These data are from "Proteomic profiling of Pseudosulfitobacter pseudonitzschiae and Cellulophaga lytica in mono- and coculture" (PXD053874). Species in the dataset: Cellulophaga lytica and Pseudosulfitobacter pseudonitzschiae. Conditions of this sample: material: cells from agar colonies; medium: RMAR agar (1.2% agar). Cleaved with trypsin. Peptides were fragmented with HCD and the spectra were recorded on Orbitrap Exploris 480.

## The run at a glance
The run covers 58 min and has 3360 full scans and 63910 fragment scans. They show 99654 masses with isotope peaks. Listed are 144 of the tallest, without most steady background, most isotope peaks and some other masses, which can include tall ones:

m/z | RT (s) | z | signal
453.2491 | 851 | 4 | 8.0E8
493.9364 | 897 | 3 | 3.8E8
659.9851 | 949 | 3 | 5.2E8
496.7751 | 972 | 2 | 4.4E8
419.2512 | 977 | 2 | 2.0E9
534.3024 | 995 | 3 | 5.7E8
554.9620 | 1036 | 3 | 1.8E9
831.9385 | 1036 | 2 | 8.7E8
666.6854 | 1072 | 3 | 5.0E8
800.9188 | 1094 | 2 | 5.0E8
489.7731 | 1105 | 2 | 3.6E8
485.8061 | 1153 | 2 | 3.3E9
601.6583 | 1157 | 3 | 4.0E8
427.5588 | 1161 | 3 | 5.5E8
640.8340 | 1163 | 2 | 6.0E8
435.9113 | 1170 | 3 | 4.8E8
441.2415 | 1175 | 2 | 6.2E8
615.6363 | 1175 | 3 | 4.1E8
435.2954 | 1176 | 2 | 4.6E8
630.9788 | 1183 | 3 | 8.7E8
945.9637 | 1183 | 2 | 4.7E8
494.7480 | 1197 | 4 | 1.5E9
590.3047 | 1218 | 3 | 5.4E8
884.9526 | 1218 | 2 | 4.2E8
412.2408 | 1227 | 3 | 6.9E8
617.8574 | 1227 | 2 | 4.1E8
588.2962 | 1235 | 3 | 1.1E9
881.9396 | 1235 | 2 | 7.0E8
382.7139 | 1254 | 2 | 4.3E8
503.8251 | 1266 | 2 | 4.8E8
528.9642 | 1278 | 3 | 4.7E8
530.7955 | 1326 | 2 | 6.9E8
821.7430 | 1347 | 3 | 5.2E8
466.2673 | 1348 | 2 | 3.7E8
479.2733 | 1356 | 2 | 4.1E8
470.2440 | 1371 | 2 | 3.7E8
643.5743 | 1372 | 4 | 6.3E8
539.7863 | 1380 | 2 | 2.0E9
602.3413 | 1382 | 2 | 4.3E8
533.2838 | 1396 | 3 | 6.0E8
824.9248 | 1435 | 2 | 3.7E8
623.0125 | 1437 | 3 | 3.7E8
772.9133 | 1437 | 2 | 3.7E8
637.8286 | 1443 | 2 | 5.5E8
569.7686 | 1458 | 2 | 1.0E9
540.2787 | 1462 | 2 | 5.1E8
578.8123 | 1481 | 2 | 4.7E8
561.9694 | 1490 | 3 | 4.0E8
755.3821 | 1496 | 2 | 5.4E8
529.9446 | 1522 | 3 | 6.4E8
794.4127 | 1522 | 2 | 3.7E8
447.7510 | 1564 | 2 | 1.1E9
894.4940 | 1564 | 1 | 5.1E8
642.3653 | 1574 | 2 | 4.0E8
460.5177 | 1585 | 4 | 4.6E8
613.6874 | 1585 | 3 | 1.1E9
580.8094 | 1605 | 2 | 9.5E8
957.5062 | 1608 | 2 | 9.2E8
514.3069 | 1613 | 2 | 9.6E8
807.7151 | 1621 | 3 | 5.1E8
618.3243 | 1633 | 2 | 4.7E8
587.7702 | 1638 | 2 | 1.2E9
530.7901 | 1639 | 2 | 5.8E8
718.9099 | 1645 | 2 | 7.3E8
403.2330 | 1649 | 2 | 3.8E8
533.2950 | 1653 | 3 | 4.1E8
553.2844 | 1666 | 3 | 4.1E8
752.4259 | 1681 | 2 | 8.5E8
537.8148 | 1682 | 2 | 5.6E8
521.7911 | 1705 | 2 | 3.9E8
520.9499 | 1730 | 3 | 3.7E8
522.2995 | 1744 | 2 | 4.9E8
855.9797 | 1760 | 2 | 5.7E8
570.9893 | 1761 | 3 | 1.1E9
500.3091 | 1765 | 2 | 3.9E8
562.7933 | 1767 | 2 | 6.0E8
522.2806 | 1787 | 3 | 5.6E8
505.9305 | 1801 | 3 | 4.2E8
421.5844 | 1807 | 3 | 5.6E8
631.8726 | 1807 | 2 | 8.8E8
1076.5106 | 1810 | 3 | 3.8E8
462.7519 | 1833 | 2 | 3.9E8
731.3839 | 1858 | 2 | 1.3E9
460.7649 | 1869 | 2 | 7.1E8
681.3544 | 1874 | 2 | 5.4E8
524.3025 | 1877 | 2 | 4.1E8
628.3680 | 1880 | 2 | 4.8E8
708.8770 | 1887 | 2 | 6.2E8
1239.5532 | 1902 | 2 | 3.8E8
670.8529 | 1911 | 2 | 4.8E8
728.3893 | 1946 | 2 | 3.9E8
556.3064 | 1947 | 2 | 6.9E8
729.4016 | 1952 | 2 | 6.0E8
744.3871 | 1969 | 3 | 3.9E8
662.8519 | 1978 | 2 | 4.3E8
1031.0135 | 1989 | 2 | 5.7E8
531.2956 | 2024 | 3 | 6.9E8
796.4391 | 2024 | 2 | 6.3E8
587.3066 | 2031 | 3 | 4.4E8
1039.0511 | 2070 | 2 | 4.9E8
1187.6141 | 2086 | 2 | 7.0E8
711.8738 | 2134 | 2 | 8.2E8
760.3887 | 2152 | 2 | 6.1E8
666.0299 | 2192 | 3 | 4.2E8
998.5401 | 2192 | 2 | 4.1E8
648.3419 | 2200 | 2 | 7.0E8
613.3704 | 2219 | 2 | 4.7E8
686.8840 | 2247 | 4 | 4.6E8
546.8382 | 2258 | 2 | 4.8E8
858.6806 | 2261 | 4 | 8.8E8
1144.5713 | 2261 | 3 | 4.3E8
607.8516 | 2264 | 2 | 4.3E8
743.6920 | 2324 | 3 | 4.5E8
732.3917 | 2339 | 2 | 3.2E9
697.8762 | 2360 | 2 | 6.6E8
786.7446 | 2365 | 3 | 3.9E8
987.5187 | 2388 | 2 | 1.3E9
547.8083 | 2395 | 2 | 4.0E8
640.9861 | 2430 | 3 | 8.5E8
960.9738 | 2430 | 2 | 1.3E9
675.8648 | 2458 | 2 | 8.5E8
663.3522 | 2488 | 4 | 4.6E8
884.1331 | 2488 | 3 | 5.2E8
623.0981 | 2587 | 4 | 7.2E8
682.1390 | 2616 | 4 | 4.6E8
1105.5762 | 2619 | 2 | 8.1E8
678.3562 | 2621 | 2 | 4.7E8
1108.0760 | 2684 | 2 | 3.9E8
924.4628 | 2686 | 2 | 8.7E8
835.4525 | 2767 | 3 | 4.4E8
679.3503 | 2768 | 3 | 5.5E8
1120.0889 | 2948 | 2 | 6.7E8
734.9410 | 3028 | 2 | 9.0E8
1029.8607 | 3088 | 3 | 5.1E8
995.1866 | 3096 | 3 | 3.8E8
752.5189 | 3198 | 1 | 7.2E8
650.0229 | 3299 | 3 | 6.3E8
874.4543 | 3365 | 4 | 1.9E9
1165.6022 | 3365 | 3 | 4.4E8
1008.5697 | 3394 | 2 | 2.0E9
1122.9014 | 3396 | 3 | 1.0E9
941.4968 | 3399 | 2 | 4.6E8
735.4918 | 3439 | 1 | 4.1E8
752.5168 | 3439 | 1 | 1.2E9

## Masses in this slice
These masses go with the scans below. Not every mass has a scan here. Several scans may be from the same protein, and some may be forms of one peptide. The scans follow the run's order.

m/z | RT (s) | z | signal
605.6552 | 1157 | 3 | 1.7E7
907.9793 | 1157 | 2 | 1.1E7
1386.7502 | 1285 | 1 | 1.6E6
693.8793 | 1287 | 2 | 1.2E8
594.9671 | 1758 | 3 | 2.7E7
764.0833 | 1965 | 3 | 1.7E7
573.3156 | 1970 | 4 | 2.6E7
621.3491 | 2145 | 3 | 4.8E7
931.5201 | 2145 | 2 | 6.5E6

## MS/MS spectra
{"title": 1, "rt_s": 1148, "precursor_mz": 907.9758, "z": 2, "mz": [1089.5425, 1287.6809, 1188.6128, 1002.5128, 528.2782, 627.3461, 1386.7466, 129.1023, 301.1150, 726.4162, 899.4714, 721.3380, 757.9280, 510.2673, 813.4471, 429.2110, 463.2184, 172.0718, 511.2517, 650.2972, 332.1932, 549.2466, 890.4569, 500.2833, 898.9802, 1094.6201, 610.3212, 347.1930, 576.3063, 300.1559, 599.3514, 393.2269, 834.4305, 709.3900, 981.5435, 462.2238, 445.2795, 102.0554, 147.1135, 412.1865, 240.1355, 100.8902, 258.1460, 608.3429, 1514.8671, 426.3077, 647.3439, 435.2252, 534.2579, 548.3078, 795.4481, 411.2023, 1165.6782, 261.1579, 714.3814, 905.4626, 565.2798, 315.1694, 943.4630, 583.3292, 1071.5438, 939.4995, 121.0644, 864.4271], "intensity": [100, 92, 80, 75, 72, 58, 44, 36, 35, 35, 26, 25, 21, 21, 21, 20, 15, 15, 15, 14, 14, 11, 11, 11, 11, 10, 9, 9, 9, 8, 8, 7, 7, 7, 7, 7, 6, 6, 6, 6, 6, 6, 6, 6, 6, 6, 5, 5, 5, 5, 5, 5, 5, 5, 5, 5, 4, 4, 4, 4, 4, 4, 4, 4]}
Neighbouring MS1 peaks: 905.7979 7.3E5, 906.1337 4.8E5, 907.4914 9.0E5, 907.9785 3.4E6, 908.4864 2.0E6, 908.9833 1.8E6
Putative peptide: NGEKVVVSPAIATSDAEK (confidence 90%)
From: Peroxidase (Celly_1157, F0RFN7)
Fragment assignments: 1089.5425 (y11); 1287.6809 (y13); 1188.6128 (y12); 1002.5128 (y10); 528.2782 (b5); 627.3461 (b6); 1386.7466 (y14); 129.1023 (y1-H2O); 301.1150 (b3); 726.4162 (b7); 899.4714 (prec-NH3^2+); 721.3380 (y7); 757.9280 (y15^2+); 510.2673 (b5-H2O); 813.4471 (b8); 429.2110 (b4); 172.0718 (b2); 511.2517 (b5-NH3); 650.2972 (y6); 549.2466 (y5); 500.2833 (a5); 898.9802 (prec-H2O^2+); 1094.6201 (b11); 610.3212 (b6-NH3); 347.1930 (y3); 599.3514 (a6); 834.4305 (y8); 709.3900 (b7-NH3); 981.5435 (b10); 462.2238 (y4); 102.0554 (imm. E); 147.1135 (y1); 412.1865 (b4-NH3); 258.1460 (y2-H2O); 426.3077 (internal-KVVV); 795.4481 (b8-H2O); 411.2023 (b4-H2O); 905.4626 (y9); 315.1694 (internal-GEK); 583.3292 (b12^2+); 1071.5438 (y11-H2O)

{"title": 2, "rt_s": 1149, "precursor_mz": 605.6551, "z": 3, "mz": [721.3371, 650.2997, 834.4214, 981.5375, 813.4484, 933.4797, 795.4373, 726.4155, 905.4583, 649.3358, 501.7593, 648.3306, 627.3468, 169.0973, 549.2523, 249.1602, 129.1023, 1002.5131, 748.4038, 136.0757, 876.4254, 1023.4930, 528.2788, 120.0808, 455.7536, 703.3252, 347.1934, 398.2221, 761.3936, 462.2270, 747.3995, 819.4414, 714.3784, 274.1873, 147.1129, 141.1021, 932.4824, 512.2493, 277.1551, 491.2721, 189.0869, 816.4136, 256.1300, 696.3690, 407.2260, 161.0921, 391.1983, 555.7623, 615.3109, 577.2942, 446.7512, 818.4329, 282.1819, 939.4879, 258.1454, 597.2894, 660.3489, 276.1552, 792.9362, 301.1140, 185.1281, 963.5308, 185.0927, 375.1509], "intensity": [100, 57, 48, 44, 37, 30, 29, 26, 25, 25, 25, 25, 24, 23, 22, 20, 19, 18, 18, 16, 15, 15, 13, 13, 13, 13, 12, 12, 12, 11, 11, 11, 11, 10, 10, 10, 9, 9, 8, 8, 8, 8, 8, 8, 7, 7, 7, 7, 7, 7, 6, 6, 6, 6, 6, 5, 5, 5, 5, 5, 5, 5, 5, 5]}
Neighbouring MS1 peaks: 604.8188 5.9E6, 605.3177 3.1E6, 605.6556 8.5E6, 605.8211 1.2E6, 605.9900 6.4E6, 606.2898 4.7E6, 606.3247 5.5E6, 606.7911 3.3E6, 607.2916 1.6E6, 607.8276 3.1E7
The same neutral mass as scan 1, in a different charge state and at about the same time. Recurring here: scan 1's y1, y3, y5, y6, y7, y8, y9 and y10.
Putative peptide: NGEKVVVSPAIATSDAEK (confidence 99%)
From: Peroxidase (Celly_1157, F0RFN7)
Fragment assignments: 721.3371 (y7); 650.2997 (y6); 834.4214 (y8); 981.5375 (b10); 813.4484 (b8); 795.4373 (b8-H2O); 726.4155 (b7); 905.4583 (y9); 501.7593 (y10^2+); 627.3468 (b6); 169.0973 (internal-PA); 549.2523 (y5); 129.1023 (y1-H2O); 1002.5131 (y10); 528.2788 (b5); 455.7536 (b9^2+); 703.3252 (y7-H2O); 347.1934 (y3); 398.2221 (b8-H2O^2+); 761.3936 (b16-H2O^2+); 147.1129 (y1); 141.1021 (internal-PA-CO); 491.2721 (b10^2+); 189.0869 (internal-TS); 816.4136 (y8-H2O); 256.1300 (b5-NH3^2+); 407.2260 (b8^2+); 161.0921 (internal-TS-CO); 446.7512 (b9-H2O^2+); 282.1819 (internal-PAI); 258.1454 (y2-H2O); 276.1552 (y2); 301.1140 (b3); 185.1281 (internal-AI); 963.5308 (b10-H2O); 185.0927 (internal-SP); 375.1509 (internal-ATSD)
Probable co-eluting peptide: LYNAVASTDVR/2 at m/z 604.81, with 274.1873 (y2); 277.1551 (b2); 391.1983 (b3); 577.2942 (y5); 648.3306 (y6); 747.3995 (y7); 818.4329 (y8); 932.4824 (y9)

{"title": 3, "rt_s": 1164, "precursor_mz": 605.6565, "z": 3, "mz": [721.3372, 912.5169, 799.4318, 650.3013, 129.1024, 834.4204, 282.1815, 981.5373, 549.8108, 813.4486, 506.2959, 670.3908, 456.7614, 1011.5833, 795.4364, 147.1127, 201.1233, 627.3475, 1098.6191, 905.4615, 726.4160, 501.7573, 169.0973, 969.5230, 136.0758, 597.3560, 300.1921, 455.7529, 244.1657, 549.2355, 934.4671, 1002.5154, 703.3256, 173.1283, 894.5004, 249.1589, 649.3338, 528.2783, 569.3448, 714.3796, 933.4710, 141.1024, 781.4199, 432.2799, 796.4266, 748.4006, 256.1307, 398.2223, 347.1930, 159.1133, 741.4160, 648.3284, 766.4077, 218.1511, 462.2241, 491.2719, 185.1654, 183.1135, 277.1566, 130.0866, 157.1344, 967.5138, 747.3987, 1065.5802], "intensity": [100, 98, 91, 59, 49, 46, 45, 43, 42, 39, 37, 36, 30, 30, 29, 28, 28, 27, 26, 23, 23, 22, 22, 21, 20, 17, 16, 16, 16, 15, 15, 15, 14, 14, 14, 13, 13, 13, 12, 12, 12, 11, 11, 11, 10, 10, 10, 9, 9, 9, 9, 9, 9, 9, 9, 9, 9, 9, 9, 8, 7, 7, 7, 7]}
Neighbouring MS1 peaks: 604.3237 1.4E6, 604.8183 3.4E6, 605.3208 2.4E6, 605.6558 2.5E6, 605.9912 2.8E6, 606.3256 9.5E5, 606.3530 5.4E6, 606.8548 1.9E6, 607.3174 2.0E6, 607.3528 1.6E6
The same precursor as scan 2 and at about the same time. Shared peaks include scan 2's y1, y3, y6, y7, y8, y9, y10 and y10^2+.
Putative peptide: NGEKVVVSPAIATSDAEK (confidence 99%)
From: Peroxidase (Celly_1157, F0RFN7)
Fragment assignments: 721.3372 (y7); 650.3013 (y6); 129.1024 (y1-H2O); 834.4204 (y8); 282.1815 (internal-PAI); 981.5373 (b10); 813.4486 (b8); 795.4364 (b8-H2O); 147.1127 (y1); 627.3475 (b6); 905.4615 (y9); 726.4160 (b7); 501.7573 (y10^2+); 455.7529 (b9^2+); 1002.5154 (y10); 703.3256 (y7-H2O); 528.2783 (b5); 796.4266 (b8-NH3); 256.1307 (b5-NH3^2+); 398.2223 (b8-H2O^2+); 347.1930 (y3); 462.2241 (y4); 491.2719 (b10^2+); 130.0866 (y1-NH3)

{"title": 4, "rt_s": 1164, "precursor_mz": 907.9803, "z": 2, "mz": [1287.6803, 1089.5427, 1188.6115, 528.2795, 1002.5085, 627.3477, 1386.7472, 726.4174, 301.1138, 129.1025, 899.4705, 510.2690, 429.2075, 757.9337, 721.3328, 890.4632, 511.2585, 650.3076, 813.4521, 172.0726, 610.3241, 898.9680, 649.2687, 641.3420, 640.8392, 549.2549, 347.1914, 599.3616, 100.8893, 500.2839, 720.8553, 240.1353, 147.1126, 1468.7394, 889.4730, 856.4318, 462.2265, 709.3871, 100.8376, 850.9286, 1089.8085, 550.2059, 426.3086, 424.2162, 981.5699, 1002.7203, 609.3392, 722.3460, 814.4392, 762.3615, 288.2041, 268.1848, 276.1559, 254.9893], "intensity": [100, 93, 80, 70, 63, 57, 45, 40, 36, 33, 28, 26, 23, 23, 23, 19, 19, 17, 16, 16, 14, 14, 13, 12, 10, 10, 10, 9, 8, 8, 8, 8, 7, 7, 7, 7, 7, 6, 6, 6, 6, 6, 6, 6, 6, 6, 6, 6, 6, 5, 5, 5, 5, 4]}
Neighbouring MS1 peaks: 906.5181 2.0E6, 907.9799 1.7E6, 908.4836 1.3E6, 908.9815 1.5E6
The same neutral mass as scan 3, in a different charge state and at about the same time. Shared peaks include that scan's b7, b8, y1, y3, y4, y6, y7 and y10.
Putative peptide: NGEKVVVSPAIATSDAEK (confidence 99%)
From: Peroxidase (Celly_1157, F0RFN7)
Fragment assignments: 1287.6803 (y13); 1089.5427 (y11); 1188.6115 (y12); 528.2795 (b5); 1002.5085 (y10); 627.3477 (b6); 1386.7472 (y14); 726.4174 (b7); 301.1138 (b3); 129.1025 (y1-H2O); 899.4705 (prec-NH3^2+); 510.2690 (b5-H2O); 429.2075 (b4); 757.9337 (y15^2+); 721.3328 (y7); 511.2585 (b5-NH3); 650.3076 (y6); 813.4521 (b8); 172.0726 (b2); 610.3241 (b6-NH3); 898.9680 (prec-H2O^2+); 549.2549 (y5); 347.1914 (y3); 500.2839 (a5); 147.1126 (y1); 1468.7394 (b15); 462.2265 (y4); 709.3871 (b7-NH3); 426.3086 (internal-KVVV); 609.3392 (b6-H2O); 276.1559 (y2)

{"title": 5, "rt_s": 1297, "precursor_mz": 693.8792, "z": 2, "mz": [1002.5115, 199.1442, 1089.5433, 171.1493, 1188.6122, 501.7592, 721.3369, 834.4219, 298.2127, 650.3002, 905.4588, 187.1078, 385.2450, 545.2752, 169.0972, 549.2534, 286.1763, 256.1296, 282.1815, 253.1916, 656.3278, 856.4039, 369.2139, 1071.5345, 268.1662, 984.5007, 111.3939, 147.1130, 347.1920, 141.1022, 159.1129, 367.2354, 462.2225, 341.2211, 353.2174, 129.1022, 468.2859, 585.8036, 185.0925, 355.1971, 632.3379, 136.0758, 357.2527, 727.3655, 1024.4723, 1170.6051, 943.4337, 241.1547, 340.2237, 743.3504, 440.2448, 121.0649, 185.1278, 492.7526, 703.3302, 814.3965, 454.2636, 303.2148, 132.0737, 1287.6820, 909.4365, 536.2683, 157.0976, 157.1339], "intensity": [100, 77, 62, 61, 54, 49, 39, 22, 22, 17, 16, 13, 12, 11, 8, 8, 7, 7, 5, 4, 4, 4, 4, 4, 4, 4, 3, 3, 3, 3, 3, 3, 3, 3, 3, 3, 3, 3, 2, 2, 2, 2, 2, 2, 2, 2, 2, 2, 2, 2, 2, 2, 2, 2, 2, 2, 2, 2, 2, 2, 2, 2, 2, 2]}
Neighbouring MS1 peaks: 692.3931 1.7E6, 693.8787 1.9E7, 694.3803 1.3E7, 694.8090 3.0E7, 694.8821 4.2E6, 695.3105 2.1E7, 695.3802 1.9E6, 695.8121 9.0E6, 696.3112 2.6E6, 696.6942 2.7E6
Compared with scan 1, the neutral mass is about 428.19 Da lighter. Shared peaks include that scan's y6, y7, y8, y9, y10, y11, y12 and y13. Shifted by that mass: scan 1's b8 to 385.2450 (b4 here).
Putative peptide: VVVSPAIATSDAEK (confidence 99%)
From: Peroxidase (Celly_1157, F0RFN7)
Fragment assignments: 1002.5115 (y10); 199.1442 (b2); 1089.5433 (y11); 171.1493 (a2); 1188.6122 (y12); 501.7592 (y10^2+); 721.3369 (y7); 834.4219 (y8); 298.2127 (b3); 650.3002 (y6); 905.4588 (y9); 187.1078 (internal-VS); 385.2450 (b4); 545.2752 (y11^2+); 169.0972 (internal-PA); 549.2534 (y5); 286.1763 (internal-VVS); 256.1296 (internal-SPA); 282.1815 (internal-PAI); 369.2139 (internal-SPAI); 1071.5345 (y11-H2O); 268.1662 (internal-VVS-H2O); 984.5007 (y10-H2O); 147.1130 (y1); 347.1920 (y3); 141.1022 (internal-PA-CO); 159.1129 (internal-VS-CO); 367.2354 (b4-H2O); 462.2225 (y4); 353.2174 (internal-PAIA); 129.1022 (y1-H2O); 585.8036 (y12-H2O^2+); 185.0925 (internal-SP); 355.1971 (internal-VSPA); 357.2527 (a4); 1170.6051 (y12-H2O); 185.1278 (internal-AI); 492.7526 (y10-H2O^2+); 703.3302 (y7-H2O); 454.2636 (internal-PAIAT); 1287.6820 (y13); 536.2683 (y11-H2O^2+); 157.0976 (internal-SP-CO); 157.1339 (internal-AI-CO)

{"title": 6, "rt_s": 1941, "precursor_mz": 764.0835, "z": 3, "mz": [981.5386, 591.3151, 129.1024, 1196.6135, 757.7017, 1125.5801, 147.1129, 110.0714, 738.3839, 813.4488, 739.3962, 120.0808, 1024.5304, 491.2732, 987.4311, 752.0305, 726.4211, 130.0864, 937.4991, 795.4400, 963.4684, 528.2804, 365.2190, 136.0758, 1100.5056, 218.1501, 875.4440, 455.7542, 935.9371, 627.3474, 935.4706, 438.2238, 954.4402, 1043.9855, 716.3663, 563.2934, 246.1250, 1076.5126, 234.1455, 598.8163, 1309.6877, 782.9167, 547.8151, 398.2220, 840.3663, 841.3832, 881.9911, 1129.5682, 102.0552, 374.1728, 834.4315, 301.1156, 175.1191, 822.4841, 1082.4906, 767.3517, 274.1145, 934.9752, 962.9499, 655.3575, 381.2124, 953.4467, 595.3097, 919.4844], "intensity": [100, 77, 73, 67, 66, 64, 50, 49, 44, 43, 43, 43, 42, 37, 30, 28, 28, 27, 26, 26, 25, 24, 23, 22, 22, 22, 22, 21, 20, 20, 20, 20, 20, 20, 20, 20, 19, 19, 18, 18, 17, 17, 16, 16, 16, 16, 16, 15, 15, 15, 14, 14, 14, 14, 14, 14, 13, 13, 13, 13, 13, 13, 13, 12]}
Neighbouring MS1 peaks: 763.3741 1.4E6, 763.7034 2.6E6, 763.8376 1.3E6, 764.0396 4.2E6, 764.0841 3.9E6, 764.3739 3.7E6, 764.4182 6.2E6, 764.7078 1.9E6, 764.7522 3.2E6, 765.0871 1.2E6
Against scan 3, this peptide measures about 475.28 Da heavier. Shared peaks include that scan's b5, b6, b7, b8, b9^2+, b10, b10^2+ and y1. Shifted by that mass: scan 3's y3 to 822.4841 (y7 here), y4 to 937.4991 (y8 here), y6 to 1125.5801 (y10 here), y7 to 1196.6135 (y11 here), y8 to 1309.6877 (y12 here).
Putative peptide: NGEKVVVSPAIATSDAEKIFSK (confidence 99%)
From: Peroxidase (Celly_1157, F0RFN7)
Fragment assignments: 981.5386 (b10); 129.1024 (y1-H2O); 1196.6135 (y11); 1125.5801 (y10); 147.1129 (y1); 813.4488 (b8); 739.3962 (y14^2+); 120.0808 (imm. F); 1024.5304 (y9); 491.2732 (b10^2+); 726.4211 (b7); 130.0864 (y1-NH3); 937.4991 (y8); 795.4400 (b8-H2O); 528.2804 (b5); 455.7542 (b9^2+); 627.3474 (b6); 563.2934 (y10^2+); 234.1455 (y2); 598.8163 (y11^2+); 1309.6877 (y12); 782.9167 (y15^2+); 547.8151 (b11^2+); 398.2220 (b8-H2O^2+); 881.9911 (y17^2+); 102.0552 (imm. E); 301.1156 (b3); 822.4841 (y7); 655.3575 (y12^2+); 381.2124 (y3); 919.4844 (y8-H2O)

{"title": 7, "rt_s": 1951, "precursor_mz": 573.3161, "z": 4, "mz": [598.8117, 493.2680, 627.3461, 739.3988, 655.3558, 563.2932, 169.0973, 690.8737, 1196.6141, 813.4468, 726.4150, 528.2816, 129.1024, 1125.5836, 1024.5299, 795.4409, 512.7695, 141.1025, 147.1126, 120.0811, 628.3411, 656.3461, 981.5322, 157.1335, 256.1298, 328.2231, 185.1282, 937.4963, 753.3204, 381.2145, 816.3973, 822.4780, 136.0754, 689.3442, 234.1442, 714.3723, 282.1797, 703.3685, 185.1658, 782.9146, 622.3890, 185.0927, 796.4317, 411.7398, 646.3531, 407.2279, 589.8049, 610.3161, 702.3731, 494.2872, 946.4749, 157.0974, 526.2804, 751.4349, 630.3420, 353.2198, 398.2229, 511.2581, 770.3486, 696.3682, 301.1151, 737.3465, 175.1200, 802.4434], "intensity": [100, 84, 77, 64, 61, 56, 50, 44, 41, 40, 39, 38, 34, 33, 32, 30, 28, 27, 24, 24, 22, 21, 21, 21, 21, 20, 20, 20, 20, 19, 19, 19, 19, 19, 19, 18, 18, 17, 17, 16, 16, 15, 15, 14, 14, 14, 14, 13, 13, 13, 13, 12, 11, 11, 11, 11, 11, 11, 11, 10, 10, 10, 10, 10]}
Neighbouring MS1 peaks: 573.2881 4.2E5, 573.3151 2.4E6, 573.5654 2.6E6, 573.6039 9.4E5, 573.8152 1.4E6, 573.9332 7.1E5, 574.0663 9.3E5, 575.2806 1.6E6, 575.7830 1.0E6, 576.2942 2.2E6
The same neutral mass as scan 6, in a different charge state and at about the same time. The peaks in common include that scan's y9, y10, y10^2+, y11, y11^2+, y12^2+, y14^2+ and y15^2+.
Putative peptide: NGEKVVVSPAIATSDAEKIFSK (confidence 99%)
From: Peroxidase (Celly_1157, F0RFN7)
Fragment assignments: 598.8117 (y11^2+); 493.2680 (y14^3+); 627.3461 (b6); 739.3988 (y14^2+); 655.3558 (y12^2+); 563.2932 (y10^2+); 169.0973 (internal-PA); 690.8737 (y13^2+); 1196.6141 (y11); 813.4468 (b8); 726.4150 (b7); 528.2816 (b5); 129.1024 (y1-H2O); 1125.5836 (y10); 1024.5299 (y9); 795.4409 (b8-H2O); 512.7695 (y9^2+); 141.1025 (internal-PA-CO); 147.1126 (y1); 120.0811 (imm. F); 981.5322 (b10); 157.1335 (internal-AI-CO); 256.1298 (b5-NH3^2+); 185.1282 (internal-AI); 937.4963 (y8); 381.2145 (y3); 822.4780 (y7); 234.1442 (y2); 282.1797 (internal-PAI); 782.9146 (y15^2+); 622.3890 (y5); 185.0927 (internal-SP); 411.7398 (y7^2+); 646.3531 (y12-H2O^2+); 407.2279 (b8^2+); 589.8049 (y11-H2O^2+); 610.3161 (b6-NH3); 157.0974 (internal-SP-CO); 751.4349 (y6); 353.2198 (internal-PAIA); 398.2229 (b8-H2O^2+); 301.1151 (b3)

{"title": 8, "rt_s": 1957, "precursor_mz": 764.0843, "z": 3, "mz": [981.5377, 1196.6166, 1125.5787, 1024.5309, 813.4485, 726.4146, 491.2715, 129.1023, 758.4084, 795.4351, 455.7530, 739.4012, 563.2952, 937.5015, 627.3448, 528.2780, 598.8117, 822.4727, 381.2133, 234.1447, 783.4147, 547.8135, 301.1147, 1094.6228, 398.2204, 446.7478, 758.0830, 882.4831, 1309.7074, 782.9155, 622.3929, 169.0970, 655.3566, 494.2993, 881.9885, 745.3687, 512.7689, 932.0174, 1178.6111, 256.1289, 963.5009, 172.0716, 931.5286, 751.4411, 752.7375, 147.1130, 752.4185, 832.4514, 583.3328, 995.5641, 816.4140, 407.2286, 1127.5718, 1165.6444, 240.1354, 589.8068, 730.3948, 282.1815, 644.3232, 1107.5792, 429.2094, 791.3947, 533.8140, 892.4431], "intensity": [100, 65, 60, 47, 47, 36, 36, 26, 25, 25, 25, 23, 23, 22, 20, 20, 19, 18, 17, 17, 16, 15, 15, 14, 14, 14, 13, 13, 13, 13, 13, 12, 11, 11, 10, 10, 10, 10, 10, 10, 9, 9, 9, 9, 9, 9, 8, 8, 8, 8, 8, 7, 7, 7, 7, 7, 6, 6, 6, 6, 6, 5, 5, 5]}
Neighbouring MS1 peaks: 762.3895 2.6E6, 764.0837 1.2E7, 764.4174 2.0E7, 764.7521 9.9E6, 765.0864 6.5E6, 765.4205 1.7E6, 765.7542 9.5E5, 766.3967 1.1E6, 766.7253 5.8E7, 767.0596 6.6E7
The same precursor as scan 6 and at about the same time. Recurring here: that scan's y10^2+, y11, y11^2+, y12, y12^2+, y14^2+, y15^2+ and y17^2+.
Putative peptide: NGEKVVVSPAIATSDAEKIFSK (confidence 99%)
From: Peroxidase (Celly_1157, F0RFN7)
Fragment assignments: 981.5377 (b10); 1196.6166 (y11); 1125.5787 (y10); 1024.5309 (y9); 813.4485 (b8); 726.4146 (b7); 491.2715 (b10^2+); 129.1023 (y1-H2O); 758.4084 (prec-NH3^3+); 795.4351 (b8-H2O); 455.7530 (b9^2+); 739.4012 (y14^2+); 563.2952 (y10^2+); 937.5015 (y8); 627.3448 (b6); 528.2780 (b5); 598.8117 (y11^2+); 822.4727 (y7); 381.2133 (y3); 234.1447 (y2); 783.4147 (y15^2+ M+1); 547.8135 (b11^2+); 301.1147 (b3); 1094.6228 (b11); 398.2204 (b8-H2O^2+); 446.7478 (b9-H2O^2+); 758.0830 (prec-H2O^3+); 882.4831 (y17^2+ M+1); 1309.7074 (y12); 782.9155 (y15^2+); 622.3929 (y5); 169.0970 (internal-PA); 655.3566 (y12^2+); 494.2993 (y4); 881.9885 (y17^2+); 512.7689 (y9^2+); 1178.6111 (y11-H2O); 256.1289 (b5-NH3^2+); 172.0716 (b2); 751.4411 (y6); 147.1130 (y1); 832.4514 (y16^2+); 583.3328 (b12^2+); 995.5641 (y19^2+); 407.2286 (b8^2+); 589.8068 (y11-H2O^2+); 730.3948 (y14-H2O^2+); 282.1815 (internal-PAI); 1107.5792 (y10-H2O); 429.2094 (b4)

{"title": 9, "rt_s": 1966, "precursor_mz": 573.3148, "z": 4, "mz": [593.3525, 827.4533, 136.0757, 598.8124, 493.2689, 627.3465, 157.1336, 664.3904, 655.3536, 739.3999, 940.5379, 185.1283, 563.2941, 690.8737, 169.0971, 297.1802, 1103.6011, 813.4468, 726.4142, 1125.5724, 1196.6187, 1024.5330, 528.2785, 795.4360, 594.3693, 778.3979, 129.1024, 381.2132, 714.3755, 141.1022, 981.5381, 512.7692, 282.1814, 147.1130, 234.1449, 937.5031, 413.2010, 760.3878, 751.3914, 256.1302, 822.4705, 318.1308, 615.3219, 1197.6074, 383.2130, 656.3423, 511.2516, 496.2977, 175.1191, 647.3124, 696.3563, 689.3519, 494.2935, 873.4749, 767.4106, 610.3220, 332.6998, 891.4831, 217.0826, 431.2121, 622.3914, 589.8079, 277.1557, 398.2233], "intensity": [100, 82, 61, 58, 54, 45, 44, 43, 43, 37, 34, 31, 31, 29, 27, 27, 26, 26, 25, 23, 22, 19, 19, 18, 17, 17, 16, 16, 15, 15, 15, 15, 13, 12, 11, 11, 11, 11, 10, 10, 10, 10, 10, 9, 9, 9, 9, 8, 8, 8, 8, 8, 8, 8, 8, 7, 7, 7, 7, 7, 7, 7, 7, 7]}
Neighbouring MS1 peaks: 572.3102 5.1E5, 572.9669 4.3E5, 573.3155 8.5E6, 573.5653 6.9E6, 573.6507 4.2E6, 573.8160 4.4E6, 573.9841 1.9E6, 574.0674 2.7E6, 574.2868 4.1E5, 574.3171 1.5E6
The same neutral mass as scan 8, in a different charge state and at about the same time. The peaks in common include scan 8's y9, y9^2+, y10, y10^2+, y11, y11^2+, y12^2+ and y14^2+.
Putative peptide: NGEKVVVSPAIATSDAEKIFSK (confidence 99%)
From: Peroxidase (Celly_1157, F0RFN7)
Fragment assignments: 598.8124 (y11^2+); 493.2689 (y14^3+); 627.3465 (b6); 157.1336 (internal-AI-CO); 655.3536 (y12^2+); 739.3999 (y14^2+); 185.1283 (internal-AI); 563.2941 (y10^2+); 690.8737 (y13^2+); 169.0971 (internal-PA); 813.4468 (b8); 726.4142 (b7); 1125.5724 (y10); 1196.6187 (y11); 1024.5330 (y9); 528.2785 (b5); 795.4360 (b8-H2O); 129.1024 (y1-H2O); 381.2132 (y3); 141.1022 (internal-PA-CO); 981.5381 (b10); 512.7692 (y9^2+); 282.1814 (internal-PAI); 147.1130 (y1); 234.1449 (y2); 937.5031 (y8); 256.1302 (b5-NH3^2+); 822.4705 (y7); 511.2516 (b5-NH3); 494.2935 (y4); 873.4749 (y17-NH3^2+); 610.3220 (b6-NH3); 622.3914 (y5); 589.8079 (y11-H2O^2+); 398.2233 (b8-H2O^2+)

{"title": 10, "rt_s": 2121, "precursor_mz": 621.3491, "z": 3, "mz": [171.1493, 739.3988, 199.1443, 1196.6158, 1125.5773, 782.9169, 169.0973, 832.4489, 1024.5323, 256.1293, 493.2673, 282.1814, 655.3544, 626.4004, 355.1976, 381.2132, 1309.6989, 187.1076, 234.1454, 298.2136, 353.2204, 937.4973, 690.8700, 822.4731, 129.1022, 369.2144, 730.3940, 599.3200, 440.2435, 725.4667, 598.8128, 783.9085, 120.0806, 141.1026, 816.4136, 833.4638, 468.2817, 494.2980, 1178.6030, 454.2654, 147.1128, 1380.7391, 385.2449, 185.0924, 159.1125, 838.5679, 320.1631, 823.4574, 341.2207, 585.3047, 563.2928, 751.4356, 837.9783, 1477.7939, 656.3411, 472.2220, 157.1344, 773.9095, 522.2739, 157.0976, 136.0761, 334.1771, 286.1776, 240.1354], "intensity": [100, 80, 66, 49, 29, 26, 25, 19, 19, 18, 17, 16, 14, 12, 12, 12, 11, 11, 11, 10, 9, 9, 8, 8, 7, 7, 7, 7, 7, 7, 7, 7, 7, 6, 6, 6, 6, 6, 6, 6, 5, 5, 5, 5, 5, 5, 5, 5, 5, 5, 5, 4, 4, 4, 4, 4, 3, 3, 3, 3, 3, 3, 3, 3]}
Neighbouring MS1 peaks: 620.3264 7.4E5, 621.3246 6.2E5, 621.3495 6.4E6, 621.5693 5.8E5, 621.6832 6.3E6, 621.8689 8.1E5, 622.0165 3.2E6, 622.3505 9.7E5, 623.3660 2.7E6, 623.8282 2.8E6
Against scan 6, the neutral mass is about 428.20 Da lighter. Recurring here: scan 6's y10, y10^2+, y11, y11^2+, y12, y12^2+, y14^2+ and y15^2+. Moved by the same mass: that scan's b6 to 199.1443 (b2 here), b7 to 298.2136 (b3 here), b8 to 385.2449 (b4 here).
Putative peptide: VVVSPAIATSDAEKIFSK (confidence 99%)
From: Peroxidase (Celly_1157, F0RFN7)
Fragment assignments: 171.1493 (a2); 739.3988 (y14^2+); 199.1443 (b2); 1196.6158 (y11); 1125.5773 (y10); 782.9169 (y15^2+); 169.0973 (internal-PA); 832.4489 (y16^2+); 1024.5323 (y9); 256.1293 (internal-SPA); 282.1814 (internal-PAI); 655.3544 (y12^2+); 355.1976 (internal-VSPA); 381.2132 (y3); 1309.6989 (y12); 187.1076 (internal-VS); 234.1454 (y2); 298.2136 (b3); 353.2204 (internal-PAIA); 937.4973 (y8); 690.8700 (y13^2+); 822.4731 (y7); 129.1022 (y1-H2O); 369.2144 (internal-SPAI); 730.3940 (y14-H2O^2+); 599.3200 (y11^2+ M+1); 598.8128 (y11^2+); 120.0806 (imm. F); 141.1026 (internal-PA-CO); 494.2980 (y4); 1178.6030 (y11-H2O); 454.2654 (internal-PAIAT); 147.1128 (y1); 1380.7391 (y13); 385.2449 (b4); 185.0924 (internal-SP); 159.1125 (internal-VS-CO); 563.2928 (y10^2+); 751.4356 (y6); 1477.7939 (y14); 773.9095 (y15-H2O^2+); 157.0976 (internal-SP-CO); 286.1776 (internal-VVS)

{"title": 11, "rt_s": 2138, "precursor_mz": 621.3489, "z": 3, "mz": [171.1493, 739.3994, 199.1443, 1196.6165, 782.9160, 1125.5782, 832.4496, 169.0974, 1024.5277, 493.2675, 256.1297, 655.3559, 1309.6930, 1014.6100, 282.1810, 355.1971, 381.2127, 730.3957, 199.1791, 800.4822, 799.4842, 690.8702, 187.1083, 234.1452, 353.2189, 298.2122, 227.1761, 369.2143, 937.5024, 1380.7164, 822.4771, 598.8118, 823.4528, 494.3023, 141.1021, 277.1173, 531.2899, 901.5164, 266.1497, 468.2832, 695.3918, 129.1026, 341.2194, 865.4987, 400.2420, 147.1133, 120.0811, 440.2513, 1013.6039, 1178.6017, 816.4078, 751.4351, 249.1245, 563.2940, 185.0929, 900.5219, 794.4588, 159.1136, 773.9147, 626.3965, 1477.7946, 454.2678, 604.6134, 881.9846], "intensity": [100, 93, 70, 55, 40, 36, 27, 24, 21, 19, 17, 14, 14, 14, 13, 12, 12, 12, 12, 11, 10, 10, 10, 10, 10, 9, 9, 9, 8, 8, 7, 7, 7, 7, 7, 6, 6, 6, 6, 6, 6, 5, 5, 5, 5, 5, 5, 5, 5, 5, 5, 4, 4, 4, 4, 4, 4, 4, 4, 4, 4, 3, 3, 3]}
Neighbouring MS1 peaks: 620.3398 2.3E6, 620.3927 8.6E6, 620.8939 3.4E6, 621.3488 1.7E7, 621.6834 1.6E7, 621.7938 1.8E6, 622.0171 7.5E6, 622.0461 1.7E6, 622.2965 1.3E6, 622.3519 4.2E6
The same precursor as scan 10 and at about the same time. Shared peaks include scan 10's y11^2+, y12, y12^2+, y13^2+, y14, y14^2+, y15^2+ and y16^2+.
Putative peptide: VVVSPAIATSDAEKIFSK (confidence 99%)
From: Peroxidase (Celly_1157, F0RFN7)
Fragment assignments: 171.1493 (a2); 739.3994 (y14^2+); 199.1443 (b2); 1196.6165 (y11); 782.9160 (y15^2+); 1125.5782 (y10); 832.4496 (y16^2+); 169.0974 (internal-PA); 1024.5277 (y9); 256.1297 (internal-SPA); 655.3559 (y12^2+); 1309.6930 (y12); 282.1810 (internal-PAI); 355.1971 (internal-VSPA); 381.2127 (y3); 730.3957 (y14-H2O^2+); 690.8702 (y13^2+); 187.1083 (internal-VS); 234.1452 (y2); 353.2189 (internal-PAIA); 298.2122 (b3); 369.2143 (internal-SPAI); 937.5024 (y8); 822.4771 (y7); 598.8118 (y11^2+); 823.4528 (y16-H2O^2+); 494.3023 (y4); 141.1021 (internal-PA-CO); 129.1026 (y1-H2O); 147.1133 (y1); 120.0811 (imm. F); 1178.6017 (y11-H2O); 751.4351 (y6); 563.2940 (y10^2+); 185.0929 (internal-SP); 159.1136 (internal-VS-CO); 773.9147 (y15-H2O^2+); 1477.7946 (y14); 454.2678 (internal-PAIAT); 881.9846 (y17^2+)

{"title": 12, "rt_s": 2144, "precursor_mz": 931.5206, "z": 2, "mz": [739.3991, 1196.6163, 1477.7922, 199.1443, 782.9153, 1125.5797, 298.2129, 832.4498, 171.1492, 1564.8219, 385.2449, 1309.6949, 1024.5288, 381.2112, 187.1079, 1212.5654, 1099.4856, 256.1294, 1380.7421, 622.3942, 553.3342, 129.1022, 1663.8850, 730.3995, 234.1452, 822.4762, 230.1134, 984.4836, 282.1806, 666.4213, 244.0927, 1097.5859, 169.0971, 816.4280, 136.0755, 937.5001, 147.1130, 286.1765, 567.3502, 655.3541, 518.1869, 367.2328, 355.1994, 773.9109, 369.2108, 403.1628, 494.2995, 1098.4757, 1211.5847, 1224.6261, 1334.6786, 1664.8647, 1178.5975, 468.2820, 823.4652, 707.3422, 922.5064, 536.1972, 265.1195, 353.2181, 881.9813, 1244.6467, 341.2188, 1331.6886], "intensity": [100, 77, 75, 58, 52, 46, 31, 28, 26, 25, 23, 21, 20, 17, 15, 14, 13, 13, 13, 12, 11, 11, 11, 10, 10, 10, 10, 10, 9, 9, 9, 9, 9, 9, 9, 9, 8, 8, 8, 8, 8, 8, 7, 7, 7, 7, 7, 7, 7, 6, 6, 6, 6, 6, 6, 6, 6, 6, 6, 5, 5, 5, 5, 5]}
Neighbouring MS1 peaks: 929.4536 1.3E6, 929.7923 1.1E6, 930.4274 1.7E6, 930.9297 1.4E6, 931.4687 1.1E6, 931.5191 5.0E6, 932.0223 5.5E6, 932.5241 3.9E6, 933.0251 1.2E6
Same neutral mass as scan 10, at another charge and at about the same time. Shared peaks include scan 10's y11, y12, y12^2+, y13, y14, y14^2+, y15^2+ and y16^2+.
Putative peptide: VVVSPAIATSDAEKIFSK (confidence 99%)
From: Peroxidase (Celly_1157, F0RFN7)
Fragment assignments: 739.3991 (y14^2+); 1196.6163 (y11); 1477.7922 (y14); 199.1443 (b2); 782.9153 (y15^2+); 1125.5797 (y10); 298.2129 (b3); 832.4498 (y16^2+); 171.1492 (a2); 1564.8219 (y15); 385.2449 (b4); 1309.6949 (y12); 1024.5288 (y9); 381.2112 (y3); 187.1079 (internal-VS); 256.1294 (internal-SPA); 1380.7421 (y13); 622.3942 (y5); 553.3342 (b6); 129.1022 (y1-H2O); 1663.8850 (y16); 730.3995 (y14-H2O^2+); 234.1452 (y2); 822.4762 (y7); 282.1806 (internal-PAI); 666.4213 (b7); 169.0971 (internal-PA); 937.5001 (y8); 147.1130 (y1); 286.1765 (internal-VVS); 655.3541 (y12^2+); 367.2328 (b4-H2O); 355.1994 (internal-VSPA); 773.9109 (y15-H2O^2+); 369.2108 (internal-SPAI); 494.2995 (y4); 1178.5975 (y11-H2O); 922.5064 (prec-H2O^2+); 353.2181 (internal-PAIA); 881.9813 (y17^2+)

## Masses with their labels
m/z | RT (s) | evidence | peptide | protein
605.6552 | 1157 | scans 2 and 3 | NGEKVVVSPAIATSDAEK | Peroxidase (F0RFN7)
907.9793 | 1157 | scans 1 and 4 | NGEKVVVSPAIATSDAEK | Peroxidase (F0RFN7)
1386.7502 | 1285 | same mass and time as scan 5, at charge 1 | VVVSPAIATSDAEK | Peroxidase (F0RFN7)
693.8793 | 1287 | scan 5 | VVVSPAIATSDAEK | Peroxidase (F0RFN7)
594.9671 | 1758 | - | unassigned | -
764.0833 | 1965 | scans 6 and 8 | NGEKVVVSPAIATSDAEKIFSK | Peroxidase (F0RFN7)
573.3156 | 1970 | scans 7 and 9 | NGEKVVVSPAIATSDAEKIFSK | Peroxidase (F0RFN7)
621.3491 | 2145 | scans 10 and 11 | VVVSPAIATSDAEKIFSK | Peroxidase (F0RFN7)
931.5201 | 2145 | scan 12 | VVVSPAIATSDAEKIFSK | Peroxidase (F0RFN7)

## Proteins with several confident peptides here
- Scans 1, 2, 3, 4, 5, 6, 7, 8, 9, 10, 11 and 12: 4 peptides of Peroxidase (Celly_1157, F0RFN7). These scans cover residues 174-195 of its 212 residues.